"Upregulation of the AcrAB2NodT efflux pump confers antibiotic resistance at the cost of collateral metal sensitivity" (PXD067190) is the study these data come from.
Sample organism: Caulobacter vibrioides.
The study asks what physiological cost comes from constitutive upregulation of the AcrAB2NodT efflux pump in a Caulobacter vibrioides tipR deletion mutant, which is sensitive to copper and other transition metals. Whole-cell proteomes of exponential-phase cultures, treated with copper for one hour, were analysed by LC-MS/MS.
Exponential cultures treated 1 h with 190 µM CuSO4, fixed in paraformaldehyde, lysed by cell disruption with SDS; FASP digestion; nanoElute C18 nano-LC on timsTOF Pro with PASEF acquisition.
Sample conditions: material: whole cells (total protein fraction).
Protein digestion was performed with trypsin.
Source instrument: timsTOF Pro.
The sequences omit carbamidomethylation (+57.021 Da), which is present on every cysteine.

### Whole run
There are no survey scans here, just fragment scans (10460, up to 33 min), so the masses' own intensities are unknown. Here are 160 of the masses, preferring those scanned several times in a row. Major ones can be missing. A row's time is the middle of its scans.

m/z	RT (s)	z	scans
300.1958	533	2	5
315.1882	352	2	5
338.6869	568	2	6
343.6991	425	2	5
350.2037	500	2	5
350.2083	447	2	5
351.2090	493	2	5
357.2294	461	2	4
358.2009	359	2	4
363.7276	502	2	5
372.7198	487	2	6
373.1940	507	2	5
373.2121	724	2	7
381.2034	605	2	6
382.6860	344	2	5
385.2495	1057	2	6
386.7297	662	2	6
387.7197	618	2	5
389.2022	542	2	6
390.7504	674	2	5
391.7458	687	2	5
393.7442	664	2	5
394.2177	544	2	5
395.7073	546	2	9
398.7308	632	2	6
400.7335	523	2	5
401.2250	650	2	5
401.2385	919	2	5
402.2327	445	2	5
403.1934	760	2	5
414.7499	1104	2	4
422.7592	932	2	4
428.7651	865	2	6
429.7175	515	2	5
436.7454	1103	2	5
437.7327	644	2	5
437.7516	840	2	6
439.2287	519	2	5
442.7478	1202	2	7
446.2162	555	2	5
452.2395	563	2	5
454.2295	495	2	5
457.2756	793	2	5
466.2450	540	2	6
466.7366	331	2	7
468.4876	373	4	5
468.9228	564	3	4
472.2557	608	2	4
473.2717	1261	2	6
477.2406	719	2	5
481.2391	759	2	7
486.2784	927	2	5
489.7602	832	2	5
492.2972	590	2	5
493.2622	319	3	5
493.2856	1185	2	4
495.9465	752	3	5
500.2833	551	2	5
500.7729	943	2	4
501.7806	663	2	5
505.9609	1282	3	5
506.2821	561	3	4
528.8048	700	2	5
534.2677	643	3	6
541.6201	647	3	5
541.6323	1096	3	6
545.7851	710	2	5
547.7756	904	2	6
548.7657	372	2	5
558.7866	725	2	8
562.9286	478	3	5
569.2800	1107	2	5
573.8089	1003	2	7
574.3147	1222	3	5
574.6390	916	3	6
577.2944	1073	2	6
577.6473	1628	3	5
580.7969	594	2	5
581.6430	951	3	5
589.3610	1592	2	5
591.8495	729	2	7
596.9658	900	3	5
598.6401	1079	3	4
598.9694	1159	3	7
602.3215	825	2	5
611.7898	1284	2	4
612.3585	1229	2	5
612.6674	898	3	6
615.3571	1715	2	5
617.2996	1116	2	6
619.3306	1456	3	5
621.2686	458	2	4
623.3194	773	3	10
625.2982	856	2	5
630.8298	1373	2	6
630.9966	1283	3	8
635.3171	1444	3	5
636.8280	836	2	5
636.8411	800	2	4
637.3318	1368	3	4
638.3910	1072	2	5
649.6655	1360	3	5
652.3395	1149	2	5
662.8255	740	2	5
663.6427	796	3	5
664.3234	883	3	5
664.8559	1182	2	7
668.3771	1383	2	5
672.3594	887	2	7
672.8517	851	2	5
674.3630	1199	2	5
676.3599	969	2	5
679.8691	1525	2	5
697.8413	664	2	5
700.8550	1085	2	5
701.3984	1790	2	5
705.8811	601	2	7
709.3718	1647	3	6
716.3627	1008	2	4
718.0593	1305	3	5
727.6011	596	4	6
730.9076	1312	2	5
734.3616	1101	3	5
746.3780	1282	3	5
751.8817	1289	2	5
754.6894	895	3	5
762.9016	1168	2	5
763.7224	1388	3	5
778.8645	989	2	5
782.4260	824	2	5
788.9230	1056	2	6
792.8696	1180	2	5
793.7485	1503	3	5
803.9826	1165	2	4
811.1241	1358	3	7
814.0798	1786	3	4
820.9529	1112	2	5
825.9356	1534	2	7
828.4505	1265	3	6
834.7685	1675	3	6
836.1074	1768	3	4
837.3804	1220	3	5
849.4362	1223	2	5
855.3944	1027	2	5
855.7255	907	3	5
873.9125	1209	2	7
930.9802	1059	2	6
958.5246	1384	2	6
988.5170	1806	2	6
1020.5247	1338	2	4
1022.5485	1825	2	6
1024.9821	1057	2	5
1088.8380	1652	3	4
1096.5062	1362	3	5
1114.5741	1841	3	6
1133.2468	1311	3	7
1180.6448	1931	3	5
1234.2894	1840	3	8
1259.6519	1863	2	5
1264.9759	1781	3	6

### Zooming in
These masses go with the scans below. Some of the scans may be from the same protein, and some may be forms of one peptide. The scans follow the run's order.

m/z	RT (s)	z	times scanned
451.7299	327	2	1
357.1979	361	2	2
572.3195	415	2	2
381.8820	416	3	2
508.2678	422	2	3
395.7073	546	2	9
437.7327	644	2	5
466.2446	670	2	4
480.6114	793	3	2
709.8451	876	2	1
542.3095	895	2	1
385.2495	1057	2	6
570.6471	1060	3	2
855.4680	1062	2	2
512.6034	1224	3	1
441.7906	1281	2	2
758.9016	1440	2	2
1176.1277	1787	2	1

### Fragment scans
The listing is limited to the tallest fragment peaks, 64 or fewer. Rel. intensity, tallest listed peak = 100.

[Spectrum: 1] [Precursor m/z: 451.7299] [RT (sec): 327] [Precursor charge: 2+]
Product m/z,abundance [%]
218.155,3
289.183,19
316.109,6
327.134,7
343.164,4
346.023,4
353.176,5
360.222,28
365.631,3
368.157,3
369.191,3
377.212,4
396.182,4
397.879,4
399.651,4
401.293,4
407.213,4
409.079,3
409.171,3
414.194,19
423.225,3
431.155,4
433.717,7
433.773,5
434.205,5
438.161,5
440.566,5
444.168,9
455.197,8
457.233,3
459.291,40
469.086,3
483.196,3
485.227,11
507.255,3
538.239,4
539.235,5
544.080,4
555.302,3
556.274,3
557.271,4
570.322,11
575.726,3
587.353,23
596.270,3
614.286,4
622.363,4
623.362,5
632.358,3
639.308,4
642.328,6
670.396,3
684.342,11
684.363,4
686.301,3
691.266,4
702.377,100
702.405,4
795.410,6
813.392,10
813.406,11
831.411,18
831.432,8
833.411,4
Shortlist: {"AEDQVAAAK": "near certain, 99%"}
Fragment ions:
m/z 289.183: y3
m/z 316.109: b3
m/z 360.222: y4
m/z 407.213: y8-H2O(2+)
m/z 414.194: int. DQVA
m/z 444.168: b4
m/z 459.291: y5
m/z 570.322: y6-NH3
m/z 587.353: y6
m/z 596.270: b6-H2O
m/z 614.286: b6
m/z 684.363: y7-H2O
m/z 702.377: y7
m/z 813.406: y8-H2O
m/z 831.411: y8

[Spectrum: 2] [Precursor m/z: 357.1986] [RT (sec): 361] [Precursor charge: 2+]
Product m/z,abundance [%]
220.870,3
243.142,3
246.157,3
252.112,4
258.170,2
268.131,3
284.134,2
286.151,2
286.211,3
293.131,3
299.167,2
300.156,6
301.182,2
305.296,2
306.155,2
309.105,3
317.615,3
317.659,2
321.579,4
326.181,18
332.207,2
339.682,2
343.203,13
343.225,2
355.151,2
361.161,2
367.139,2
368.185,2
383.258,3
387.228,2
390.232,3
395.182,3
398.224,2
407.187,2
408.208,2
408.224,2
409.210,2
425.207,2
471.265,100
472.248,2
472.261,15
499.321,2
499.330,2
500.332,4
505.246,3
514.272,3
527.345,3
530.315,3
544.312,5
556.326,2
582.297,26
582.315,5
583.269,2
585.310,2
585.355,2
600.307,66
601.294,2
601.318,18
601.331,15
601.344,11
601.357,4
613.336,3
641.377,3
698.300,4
Shortlist: {"LEGAPAR": "very likely, 95%"}
Fragment ions:
m/z 246.157: y2
m/z 300.156: b3
m/z 326.181: y3-NH3
m/z 343.203: y3
m/z 471.265: y5
m/z 582.297: y6-H2O
m/z 583.269: y6-NH3
m/z 600.307: y6

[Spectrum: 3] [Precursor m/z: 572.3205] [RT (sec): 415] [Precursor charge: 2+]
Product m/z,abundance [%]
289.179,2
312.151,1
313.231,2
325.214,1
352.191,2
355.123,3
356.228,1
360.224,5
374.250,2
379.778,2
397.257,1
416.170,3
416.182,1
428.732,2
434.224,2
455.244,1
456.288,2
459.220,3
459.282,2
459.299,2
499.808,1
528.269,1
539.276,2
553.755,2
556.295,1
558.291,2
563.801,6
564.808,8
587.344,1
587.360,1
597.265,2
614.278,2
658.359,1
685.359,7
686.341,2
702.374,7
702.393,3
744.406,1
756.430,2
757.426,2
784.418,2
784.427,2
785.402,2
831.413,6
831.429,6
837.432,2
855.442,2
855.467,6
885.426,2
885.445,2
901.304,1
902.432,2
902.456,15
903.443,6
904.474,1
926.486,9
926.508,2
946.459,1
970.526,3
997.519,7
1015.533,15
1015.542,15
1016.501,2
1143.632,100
Against scan 1, the neutral mass is about 241.18 Da heavier. The peaks in common include scan 1's y4, y5, y6, y7 and y8. Moved by the same mass: scan 1's b4 to 685.359 (b6 here), b6 to 855.467 (b8 here).
Shortlist: {"KLAEDQVAAAK": "near certain, 99%"}
Fragment ions:
m/z 360.224: y4
m/z 455.244: b9-NH3(2+)
m/z 459.299: y5
m/z 539.276: b5-H2O
m/z 563.801: precursor-NH3(2+)
m/z 587.344: y6
m/z 685.359: b6
m/z 702.374: y7
m/z 784.418: b7
m/z 831.413: y8
m/z 837.432: b8-H2O
m/z 855.467: b8
m/z 885.426: y9-NH3
m/z 902.456: y9
m/z 926.486: b9
m/z 997.519: b10
m/z 1015.542: y10
m/z 1143.632: precursor

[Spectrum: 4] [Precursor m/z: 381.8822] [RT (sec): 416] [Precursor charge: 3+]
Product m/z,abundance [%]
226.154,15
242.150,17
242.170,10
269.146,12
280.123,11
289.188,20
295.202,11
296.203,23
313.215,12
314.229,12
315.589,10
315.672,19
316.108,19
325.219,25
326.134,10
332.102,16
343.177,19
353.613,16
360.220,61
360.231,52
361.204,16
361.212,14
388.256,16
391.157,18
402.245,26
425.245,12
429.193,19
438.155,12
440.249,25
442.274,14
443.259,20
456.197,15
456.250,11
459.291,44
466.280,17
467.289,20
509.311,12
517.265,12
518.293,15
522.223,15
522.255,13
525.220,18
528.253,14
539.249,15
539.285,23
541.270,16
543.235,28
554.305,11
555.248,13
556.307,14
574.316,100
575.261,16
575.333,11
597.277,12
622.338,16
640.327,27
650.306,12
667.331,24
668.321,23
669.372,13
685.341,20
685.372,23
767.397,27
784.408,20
The same neutral mass as scan 3, in a different charge state and at about the same time. Recurring here: that scan's b7, y4 and y5.
Shortlist: {"KLAEDQVAAAK": "very likely, 90%"}
Fragment ions:
m/z 242.150: int. VAA
m/z 289.188: y3
m/z 313.215: b3
m/z 343.177: b6(2+)
m/z 360.220: y4
m/z 425.245: b4-NH3
m/z 429.193: int. LAED
m/z 442.274: b4
m/z 459.291: y5
m/z 539.285: b5-H2O
m/z 667.331: b6-H2O
m/z 668.321: b6-NH3
m/z 685.341: b6
m/z 767.397: b7-NH3
m/z 784.408: b7

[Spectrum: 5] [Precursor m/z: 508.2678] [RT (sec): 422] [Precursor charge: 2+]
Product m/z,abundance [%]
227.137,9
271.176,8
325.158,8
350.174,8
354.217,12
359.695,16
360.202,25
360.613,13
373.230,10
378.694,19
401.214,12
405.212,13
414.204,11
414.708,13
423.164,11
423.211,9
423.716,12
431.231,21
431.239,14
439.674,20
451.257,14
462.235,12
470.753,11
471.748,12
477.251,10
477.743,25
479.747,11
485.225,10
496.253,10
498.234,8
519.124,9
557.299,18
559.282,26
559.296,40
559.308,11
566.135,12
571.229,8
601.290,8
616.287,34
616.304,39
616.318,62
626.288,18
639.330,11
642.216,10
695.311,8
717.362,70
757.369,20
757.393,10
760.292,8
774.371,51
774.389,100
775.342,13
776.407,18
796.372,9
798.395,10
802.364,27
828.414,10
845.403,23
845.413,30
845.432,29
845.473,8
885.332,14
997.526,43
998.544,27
Shortlist: {"GLAGTGGAAGAGR": "near certain, 99%"}
Fragment ions:
m/z 350.174: y9-H2O(2+)
m/z 360.202: y4
m/z 378.694: y10-H2O(2+)
m/z 414.204: y5-NH3
m/z 414.708: y11-NH3(2+)
m/z 423.211: y11(2+)
m/z 431.239: y5
m/z 470.753: y12-H2O(2+)
m/z 496.253: b7-H2O
m/z 559.296: y7
m/z 616.318: y8
m/z 717.362: y9
m/z 757.369: y10-NH3
m/z 774.389: y10
m/z 845.413: y11

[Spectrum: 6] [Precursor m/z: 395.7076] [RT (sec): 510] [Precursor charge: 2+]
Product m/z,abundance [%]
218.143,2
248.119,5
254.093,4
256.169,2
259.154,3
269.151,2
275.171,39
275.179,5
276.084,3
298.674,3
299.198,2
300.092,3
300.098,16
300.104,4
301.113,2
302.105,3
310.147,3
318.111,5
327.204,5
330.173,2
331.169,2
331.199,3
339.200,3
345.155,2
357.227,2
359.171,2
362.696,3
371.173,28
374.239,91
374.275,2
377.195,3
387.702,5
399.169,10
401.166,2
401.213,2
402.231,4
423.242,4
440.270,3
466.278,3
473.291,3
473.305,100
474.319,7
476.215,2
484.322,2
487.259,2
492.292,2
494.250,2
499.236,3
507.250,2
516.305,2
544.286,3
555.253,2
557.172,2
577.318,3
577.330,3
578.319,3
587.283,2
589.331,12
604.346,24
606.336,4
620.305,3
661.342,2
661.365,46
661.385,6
Shortlist: {"EGMVVGAK": "near certain, 99%"}
Fragment ions:
m/z 275.171: y3
m/z 300.098: b3-H2O
m/z 318.111: b3
m/z 327.204: int. VVGA
m/z 374.239: y4
m/z 399.169: b4-H2O
m/z 473.305: y5
m/z 555.253: b6-H2O
m/z 604.346: y6
m/z 661.365: y7

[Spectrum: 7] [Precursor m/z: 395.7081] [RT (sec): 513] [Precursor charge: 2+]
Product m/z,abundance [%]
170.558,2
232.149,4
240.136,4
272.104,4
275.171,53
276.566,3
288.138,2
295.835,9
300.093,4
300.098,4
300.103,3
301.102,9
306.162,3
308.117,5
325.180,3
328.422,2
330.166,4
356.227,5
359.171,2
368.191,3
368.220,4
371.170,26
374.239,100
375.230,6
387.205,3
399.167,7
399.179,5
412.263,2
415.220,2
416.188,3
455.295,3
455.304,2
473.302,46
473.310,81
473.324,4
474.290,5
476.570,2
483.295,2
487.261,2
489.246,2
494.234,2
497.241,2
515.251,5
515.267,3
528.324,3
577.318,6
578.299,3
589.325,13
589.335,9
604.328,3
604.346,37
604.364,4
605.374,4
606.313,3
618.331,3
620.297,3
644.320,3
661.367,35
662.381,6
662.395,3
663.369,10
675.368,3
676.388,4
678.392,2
The same precursor as scan 6 and at about the same time. The peaks in common include scan 6's y3, y4, y5, y6 and y7.
Shortlist: {"EGMVVGAK": "near certain, 99%"}
Fragment ions:
m/z 275.171: y3
m/z 288.138: int. GMV
m/z 300.103: b3-H2O
m/z 356.227: y4-H2O
m/z 374.239: y4
m/z 387.205: int. GMVV
m/z 399.167: b4-H2O
m/z 473.310: y5
m/z 604.346: y6
m/z 661.367: y7

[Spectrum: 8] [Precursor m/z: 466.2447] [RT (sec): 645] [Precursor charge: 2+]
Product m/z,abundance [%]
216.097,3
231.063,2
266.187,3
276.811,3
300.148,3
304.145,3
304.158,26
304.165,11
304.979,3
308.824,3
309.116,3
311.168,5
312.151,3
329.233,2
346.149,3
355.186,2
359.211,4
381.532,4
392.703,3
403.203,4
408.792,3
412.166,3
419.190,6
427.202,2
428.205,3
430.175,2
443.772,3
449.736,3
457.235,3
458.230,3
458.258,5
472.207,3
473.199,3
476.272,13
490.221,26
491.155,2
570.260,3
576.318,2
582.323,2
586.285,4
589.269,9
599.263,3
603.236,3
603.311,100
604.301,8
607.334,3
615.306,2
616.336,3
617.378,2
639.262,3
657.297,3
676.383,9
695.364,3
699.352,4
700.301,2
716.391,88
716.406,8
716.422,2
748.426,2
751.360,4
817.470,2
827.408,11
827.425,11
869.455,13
Shortlist: {"NTLLADER": "near certain, 99%"}
Fragment ions:
m/z 216.097: b2
m/z 304.165: y2
m/z 311.168: b3-H2O
m/z 312.151: b3-NH3
m/z 419.190: y3
m/z 457.235: precursor-H2O(2+)
m/z 472.207: y4-H2O
m/z 473.199: y4-NH3
m/z 490.221: y4
m/z 586.285: y5-NH3
m/z 603.311: y5
m/z 716.391: y6

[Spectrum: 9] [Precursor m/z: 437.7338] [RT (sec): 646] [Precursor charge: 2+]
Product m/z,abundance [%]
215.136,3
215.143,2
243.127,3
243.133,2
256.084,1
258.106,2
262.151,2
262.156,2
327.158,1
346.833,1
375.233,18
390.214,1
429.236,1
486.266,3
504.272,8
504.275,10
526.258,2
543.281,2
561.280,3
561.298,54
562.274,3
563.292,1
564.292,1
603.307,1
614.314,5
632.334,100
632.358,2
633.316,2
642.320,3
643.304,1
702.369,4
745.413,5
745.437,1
Shortlist: {"ELAGELSR": "near certain, 99%"}
Fragment ions:
m/z 215.136: a2
m/z 243.133: b2
m/z 258.106: int. AGE
m/z 262.151: y2
m/z 375.233: y3
m/z 486.266: y4-H2O
m/z 504.275: y4
m/z 543.281: y5-H2O
m/z 561.298: y5
m/z 632.334: y6
m/z 745.413: y7

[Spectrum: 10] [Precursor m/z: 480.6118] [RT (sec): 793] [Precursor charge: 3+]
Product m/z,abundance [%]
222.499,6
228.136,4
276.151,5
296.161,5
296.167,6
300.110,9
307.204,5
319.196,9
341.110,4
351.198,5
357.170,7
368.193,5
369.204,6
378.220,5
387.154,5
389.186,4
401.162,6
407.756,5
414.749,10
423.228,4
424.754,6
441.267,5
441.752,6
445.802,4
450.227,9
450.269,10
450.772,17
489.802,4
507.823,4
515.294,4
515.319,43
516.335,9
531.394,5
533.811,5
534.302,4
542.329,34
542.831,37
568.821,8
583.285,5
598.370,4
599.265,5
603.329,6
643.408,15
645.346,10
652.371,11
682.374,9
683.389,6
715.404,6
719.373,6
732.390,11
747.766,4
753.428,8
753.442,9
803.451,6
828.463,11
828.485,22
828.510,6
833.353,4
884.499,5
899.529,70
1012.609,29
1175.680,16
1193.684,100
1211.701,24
Shortlist: {"DLQAIAGQKPVATK": "near certain, 99%"}
Fragment ions:
m/z 319.196: y3
m/z 357.170: b3
m/z 414.749: y8(2+)
m/z 441.267: y9-H2O(2+)
m/z 441.752: y9-NH3(2+)
m/z 450.269: y9(2+)
m/z 515.319: y5
m/z 533.811: y11-NH3(2+)
m/z 542.329: y11(2+)
m/z 542.831: y11(2+)+i
m/z 643.408: y6
m/z 828.485: y8
m/z 899.529: y9
m/z 1012.609: y10
m/z 1193.684: y12-H2O
m/z 1211.701: y12

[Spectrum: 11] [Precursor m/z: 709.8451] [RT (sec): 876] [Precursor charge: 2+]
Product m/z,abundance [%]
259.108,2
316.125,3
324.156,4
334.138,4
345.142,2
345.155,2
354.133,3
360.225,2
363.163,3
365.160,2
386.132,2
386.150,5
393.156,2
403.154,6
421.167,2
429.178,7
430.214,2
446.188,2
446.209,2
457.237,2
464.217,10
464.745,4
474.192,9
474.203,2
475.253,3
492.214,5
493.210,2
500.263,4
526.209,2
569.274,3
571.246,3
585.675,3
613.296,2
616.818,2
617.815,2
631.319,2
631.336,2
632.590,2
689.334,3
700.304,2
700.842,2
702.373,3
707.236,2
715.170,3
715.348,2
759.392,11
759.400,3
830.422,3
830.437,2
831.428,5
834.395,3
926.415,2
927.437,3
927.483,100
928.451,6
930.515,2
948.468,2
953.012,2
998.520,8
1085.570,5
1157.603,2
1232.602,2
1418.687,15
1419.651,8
Shortlist: {"EGFSAPAGAGVDAAAK": "near certain, 99%"}
Fragment ions:
m/z 316.125: b3-H2O
m/z 334.138: b3
m/z 360.225: y4
m/z 403.154: b4-H2O
m/z 421.167: b4
m/z 457.237: y5-H2O
m/z 464.217: a5
m/z 474.203: b5-H2O
m/z 475.253: y5
m/z 492.214: b5
m/z 571.246: b6-H2O
m/z 616.818: y14(2+)
m/z 631.336: y7
m/z 700.842: precursor-H2O(2+)
m/z 702.373: y8
m/z 759.400: y9
m/z 830.437: y10
m/z 927.483: y11
m/z 998.520: y12
m/z 1085.570: y13
m/z 1418.687: precursor

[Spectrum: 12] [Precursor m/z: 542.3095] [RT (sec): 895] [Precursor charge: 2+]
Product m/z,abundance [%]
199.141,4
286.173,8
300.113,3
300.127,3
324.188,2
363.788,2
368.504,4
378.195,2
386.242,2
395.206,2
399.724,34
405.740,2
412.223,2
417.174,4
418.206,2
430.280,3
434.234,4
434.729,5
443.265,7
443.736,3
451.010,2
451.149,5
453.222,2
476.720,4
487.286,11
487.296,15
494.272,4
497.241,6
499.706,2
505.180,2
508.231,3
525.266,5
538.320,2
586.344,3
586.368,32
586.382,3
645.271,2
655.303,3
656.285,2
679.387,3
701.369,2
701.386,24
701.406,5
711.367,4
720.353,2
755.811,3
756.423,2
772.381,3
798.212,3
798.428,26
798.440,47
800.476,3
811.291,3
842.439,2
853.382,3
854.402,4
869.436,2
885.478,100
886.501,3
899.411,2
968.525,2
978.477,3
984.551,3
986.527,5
Shortlist: {"VVSPDVGGVVR": "near certain, 99%"}
Fragment ions:
m/z 199.141: b2
m/z 286.173: b3
m/z 399.724: y8(2+)
m/z 430.280: y4
m/z 434.234: y9-H2O(2+)
m/z 434.729: y9-NH3(2+)
m/z 487.296: y5
m/z 525.266: int. PDVGGV
m/z 586.368: y6
m/z 701.386: y7
m/z 711.367: b8
m/z 798.440: y8
m/z 885.478: y9
m/z 984.551: y10

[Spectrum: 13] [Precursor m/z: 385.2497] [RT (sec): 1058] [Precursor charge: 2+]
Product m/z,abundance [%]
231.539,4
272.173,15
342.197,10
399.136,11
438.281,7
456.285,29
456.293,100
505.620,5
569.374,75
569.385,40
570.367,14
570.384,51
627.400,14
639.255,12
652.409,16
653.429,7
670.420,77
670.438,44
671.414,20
Shortlist: {"VTIALPR": "near certain, 99%"}
Fragment ions:
m/z 272.173: y2
m/z 438.281: y4-H2O
m/z 456.293: y4
m/z 569.374: y5
m/z 652.409: y6-H2O
m/z 670.420: y6

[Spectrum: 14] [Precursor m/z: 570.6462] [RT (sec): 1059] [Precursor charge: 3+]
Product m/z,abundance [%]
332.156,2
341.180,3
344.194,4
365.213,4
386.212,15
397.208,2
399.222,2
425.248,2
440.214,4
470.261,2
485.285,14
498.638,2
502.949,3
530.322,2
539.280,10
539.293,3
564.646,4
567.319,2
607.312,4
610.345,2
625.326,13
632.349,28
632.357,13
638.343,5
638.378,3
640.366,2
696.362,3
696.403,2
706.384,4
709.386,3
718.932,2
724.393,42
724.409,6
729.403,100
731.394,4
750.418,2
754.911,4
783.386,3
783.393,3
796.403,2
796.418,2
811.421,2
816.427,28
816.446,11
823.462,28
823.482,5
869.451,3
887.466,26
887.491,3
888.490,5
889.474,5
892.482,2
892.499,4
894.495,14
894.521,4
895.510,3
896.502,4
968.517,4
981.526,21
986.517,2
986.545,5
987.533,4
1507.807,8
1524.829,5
Shortlist: {"GKPAAAEVVASPFVPNR": "near certain, 99%"}
Fragment ions:
m/z 332.156: int. SPF
m/z 344.194: int. PFV
m/z 386.212: y3
m/z 399.222: int. AEVV
m/z 425.248: b5
m/z 440.214: int. PAAAE
m/z 485.285: y4
m/z 539.280: int. PAAAEV
m/z 564.646: precursor-H2O(3+)
m/z 607.312: b7-H2O
m/z 625.326: b7
m/z 632.349: y5
m/z 696.403: a8
m/z 706.384: b8-H2O
m/z 724.393: b8
m/z 729.403: y6
m/z 816.427: y7
m/z 823.462: b9
m/z 869.451: y8-H2O
m/z 887.466: y8
m/z 894.495: b10
m/z 968.517: y9-H2O
m/z 981.526: b11
m/z 986.545: y9
m/z 1507.807: y15-NH3
m/z 1524.829: y15

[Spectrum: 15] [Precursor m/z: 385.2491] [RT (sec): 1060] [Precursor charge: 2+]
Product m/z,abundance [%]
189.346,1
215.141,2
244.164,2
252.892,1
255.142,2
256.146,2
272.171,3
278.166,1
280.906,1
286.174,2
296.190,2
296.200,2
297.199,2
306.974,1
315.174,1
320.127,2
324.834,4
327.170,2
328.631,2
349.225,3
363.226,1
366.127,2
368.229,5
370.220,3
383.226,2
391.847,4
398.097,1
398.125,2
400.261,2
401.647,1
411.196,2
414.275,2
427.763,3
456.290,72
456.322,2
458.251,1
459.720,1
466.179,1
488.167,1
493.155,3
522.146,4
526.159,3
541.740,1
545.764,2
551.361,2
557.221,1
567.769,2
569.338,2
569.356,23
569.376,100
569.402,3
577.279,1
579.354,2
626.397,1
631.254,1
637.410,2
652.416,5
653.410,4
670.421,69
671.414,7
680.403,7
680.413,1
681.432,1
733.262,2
The same precursor as scan 13 and at about the same time. Shared peaks include scan 13's y2, y4, y5 and y6.
Shortlist: {"VTIALPR": "very likely, 95%"}
Fragment ions:
m/z 215.141: int. TI
m/z 255.142: y2-NH3
m/z 272.171: y2
m/z 286.174: int. TIA
m/z 296.200: b3-H2O
m/z 368.229: y3-NH3
m/z 456.290: y4
m/z 569.376: y5
m/z 652.416: y6-H2O
m/z 653.410: y6-NH3
m/z 670.421: y6

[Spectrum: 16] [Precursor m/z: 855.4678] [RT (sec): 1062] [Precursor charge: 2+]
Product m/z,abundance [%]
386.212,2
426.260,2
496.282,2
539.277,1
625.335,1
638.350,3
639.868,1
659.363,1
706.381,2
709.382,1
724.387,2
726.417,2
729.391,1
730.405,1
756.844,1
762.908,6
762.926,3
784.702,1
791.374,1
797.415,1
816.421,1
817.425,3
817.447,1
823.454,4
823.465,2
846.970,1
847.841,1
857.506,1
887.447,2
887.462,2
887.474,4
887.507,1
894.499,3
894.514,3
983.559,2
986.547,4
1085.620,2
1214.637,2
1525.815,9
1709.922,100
Same neutral mass as scan 14, at another charge and at about the same time. Shared peaks include that scan's b8, b9, b10, y3, y6, y7, y8 and y9.
Shortlist: {"GKPAAAEVVASPFVPNR": "near certain, 99%"}
Fragment ions:
m/z 386.212: y3
m/z 496.282: b6
m/z 625.335: b7
m/z 706.381: b8-H2O
m/z 724.387: b8
m/z 729.391: y6
m/z 762.908: y15(2+)
m/z 816.421: y7
m/z 823.465: b9
m/z 846.970: precursor-NH3(2+)
m/z 887.474: y8
m/z 894.499: b10
m/z 986.547: y9
m/z 1085.620: y10
m/z 1214.637: y11
m/z 1709.922: precursor

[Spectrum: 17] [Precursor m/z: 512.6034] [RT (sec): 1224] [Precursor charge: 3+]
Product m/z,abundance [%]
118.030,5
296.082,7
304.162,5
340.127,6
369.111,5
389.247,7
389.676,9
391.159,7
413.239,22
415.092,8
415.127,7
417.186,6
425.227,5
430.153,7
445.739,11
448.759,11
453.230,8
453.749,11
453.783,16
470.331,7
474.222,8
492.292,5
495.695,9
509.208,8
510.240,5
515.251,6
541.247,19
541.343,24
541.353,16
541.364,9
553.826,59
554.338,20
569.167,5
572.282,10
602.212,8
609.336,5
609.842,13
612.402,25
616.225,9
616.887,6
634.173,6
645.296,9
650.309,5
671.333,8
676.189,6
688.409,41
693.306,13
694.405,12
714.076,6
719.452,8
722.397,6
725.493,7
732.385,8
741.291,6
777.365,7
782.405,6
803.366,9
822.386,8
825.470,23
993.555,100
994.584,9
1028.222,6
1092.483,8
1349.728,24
Shortlist: {"ADDQLPAHFGVLPR": "near certain, 99%"}
Fragment ions:
m/z 304.162: int. FGV
m/z 413.239: y7(2+)
m/z 430.153: b4
m/z 448.759: y8(2+)
m/z 510.240: int. PAHFG
m/z 541.343: y5
m/z 553.826: y10(2+)
m/z 609.336: y11-NH3(2+)
m/z 688.409: y6
m/z 825.470: y7
m/z 993.555: y9
m/z 1349.728: y12

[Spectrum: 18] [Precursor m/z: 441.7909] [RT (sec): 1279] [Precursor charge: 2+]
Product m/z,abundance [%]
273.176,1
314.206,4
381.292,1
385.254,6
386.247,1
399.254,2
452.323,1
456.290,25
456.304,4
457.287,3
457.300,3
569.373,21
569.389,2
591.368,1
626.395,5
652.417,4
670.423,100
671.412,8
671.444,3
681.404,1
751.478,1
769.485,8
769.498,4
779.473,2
Compared with scan 13, this peptide measures about 113.08 Da heavier. Recurring here: that scan's y4, y5 and y6. Moved by the same mass: that scan's y2 to 385.254 (y3 here).
Shortlist: {"LVTIALPR": "near certain, 99%"}
Fragment ions:
m/z 314.206: b3
m/z 385.254: y3
m/z 456.290: y4
m/z 569.373: y5
m/z 652.417: y6-H2O
m/z 670.423: y6
m/z 751.478: y7-H2O
m/z 769.498: y7

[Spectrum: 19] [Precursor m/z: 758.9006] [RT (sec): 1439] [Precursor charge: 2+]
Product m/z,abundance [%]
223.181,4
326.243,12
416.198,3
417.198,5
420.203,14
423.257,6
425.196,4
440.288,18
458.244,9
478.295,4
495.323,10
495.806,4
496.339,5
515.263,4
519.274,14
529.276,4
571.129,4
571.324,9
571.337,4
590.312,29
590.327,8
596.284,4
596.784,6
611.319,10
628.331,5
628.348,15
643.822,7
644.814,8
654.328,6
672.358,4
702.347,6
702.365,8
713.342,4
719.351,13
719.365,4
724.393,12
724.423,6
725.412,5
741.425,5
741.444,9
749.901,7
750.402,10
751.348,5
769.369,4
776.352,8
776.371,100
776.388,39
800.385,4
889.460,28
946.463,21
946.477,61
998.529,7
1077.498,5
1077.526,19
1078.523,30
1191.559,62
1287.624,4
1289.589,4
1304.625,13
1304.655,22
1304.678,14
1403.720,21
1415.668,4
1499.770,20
Shortlist: {"IVLNMGIGEAVADSK": "near certain, 99%"}
Fragment ions:
m/z 326.243: b3
m/z 420.203: y4
m/z 423.257: b4-NH3
m/z 440.288: b4
m/z 458.244: int. VLNM
m/z 519.274: y5
m/z 571.324: b5
m/z 590.312: y6
m/z 596.284: y12(2+)
m/z 596.784: y12(2+)+i
m/z 611.319: b6-NH3
m/z 628.348: b6
m/z 643.822: y13-H2O(2+)
m/z 702.365: y14(2+)
m/z 719.351: y7
m/z 724.393: b7-NH3
m/z 741.425: b7
m/z 749.901: precursor-H2O(2+)
m/z 750.402: precursor-NH3(2+)
m/z 776.371: y8
m/z 889.460: y9
m/z 946.477: y10
m/z 998.529: b10
m/z 1077.526: y11
m/z 1191.559: y12
m/z 1287.624: y13-NH3
m/z 1304.655: y13
m/z 1403.720: y14

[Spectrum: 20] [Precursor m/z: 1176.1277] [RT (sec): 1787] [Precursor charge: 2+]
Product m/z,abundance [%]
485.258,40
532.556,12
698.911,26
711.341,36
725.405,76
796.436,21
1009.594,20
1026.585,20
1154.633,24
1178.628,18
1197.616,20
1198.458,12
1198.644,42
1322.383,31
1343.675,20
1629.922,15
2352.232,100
Shortlist: {"AGIEAALVSTLQPGDDVVVVNAGR": "toss-up, 60%", "other": "toss-up, 40%"}
Fragment ions:
m/z 725.405: b8
m/z 1026.585: b11
m/z 1154.633: b12
m/z 1197.616: y12

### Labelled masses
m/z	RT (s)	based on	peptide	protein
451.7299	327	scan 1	AEDQVAAAK	Phasin domain-containing protein (Q9A6D4)
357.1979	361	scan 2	LEGAPAR	aminomethyltransferase (Q9A351)
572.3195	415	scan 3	KLAEDQVAAAK	Phasin domain-containing protein (Q9A6D4)
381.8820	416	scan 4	KLAEDQVAAAK	Phasin domain-containing protein (Q9A6D4)
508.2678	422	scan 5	GLAGTGGAAGAGR	Aminotransferase, class V (Q9A560)
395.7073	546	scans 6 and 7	EGMVVGAK	rplE
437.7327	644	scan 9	ELAGELSR	aminomethyltransferase (Q9A351)
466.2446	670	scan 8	NTLLADER	aminomethyltransferase (Q9A351)
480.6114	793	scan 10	DLQAIAGQKPVATK	rplE
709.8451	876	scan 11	EGFSAPAGAGVDAAAK	Aminotransferase, class V (Q9A560)
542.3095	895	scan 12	VVSPDVGGVVR	prs
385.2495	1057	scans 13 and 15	VTIALPR	rplE
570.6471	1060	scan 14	GKPAAAEVVASPFVPNR	aminomethyltransferase (Q9A351)
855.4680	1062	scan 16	GKPAAAEVVASPFVPNR	aminomethyltransferase (Q9A351)
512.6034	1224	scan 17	ADDQLPAHFGVLPR	DUF885 domain-containing protein (Q9A9D2)
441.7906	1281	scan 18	LVTIALPR	rplE
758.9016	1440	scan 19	IVLNMGIGEAVADSK	rplE
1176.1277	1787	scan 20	AGIEAALVSTLQPGDDVVVVNAGR (uncertain)	Aminotransferase, class V (Q9A560), if the peptide is right

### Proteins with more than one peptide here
- Scans 1, 3 and 4: 2 peptides of Phasin domain-containing protein (CC_2160, Q9A6D4). These scans cover residues 118-128 of its 191 residues.
- Scans 2, 8, 9, 14 and 16: 4 peptides of aminomethyltransferase (CC_3355, Q9A351). These scans cover residues 216-223, 282-289, 297-303 and 354-370 of its 375 residues.
- Scans 5 and 11: 2 peptides of Aminotransferase, class V (CC_2604, Q9A560). These scans cover residues 214-226 and 374-389 of its 392 residues. Scan 20 may belong here too.
- Scans 6, 7, 10, 13, 15, 18 and 19: 5 peptides of Large ribosomal subunit protein uL5 (rplE, Q9A8U1). These scans cover residues 40-54, 62-75, 87-94 and 109-116 of its 185 residues.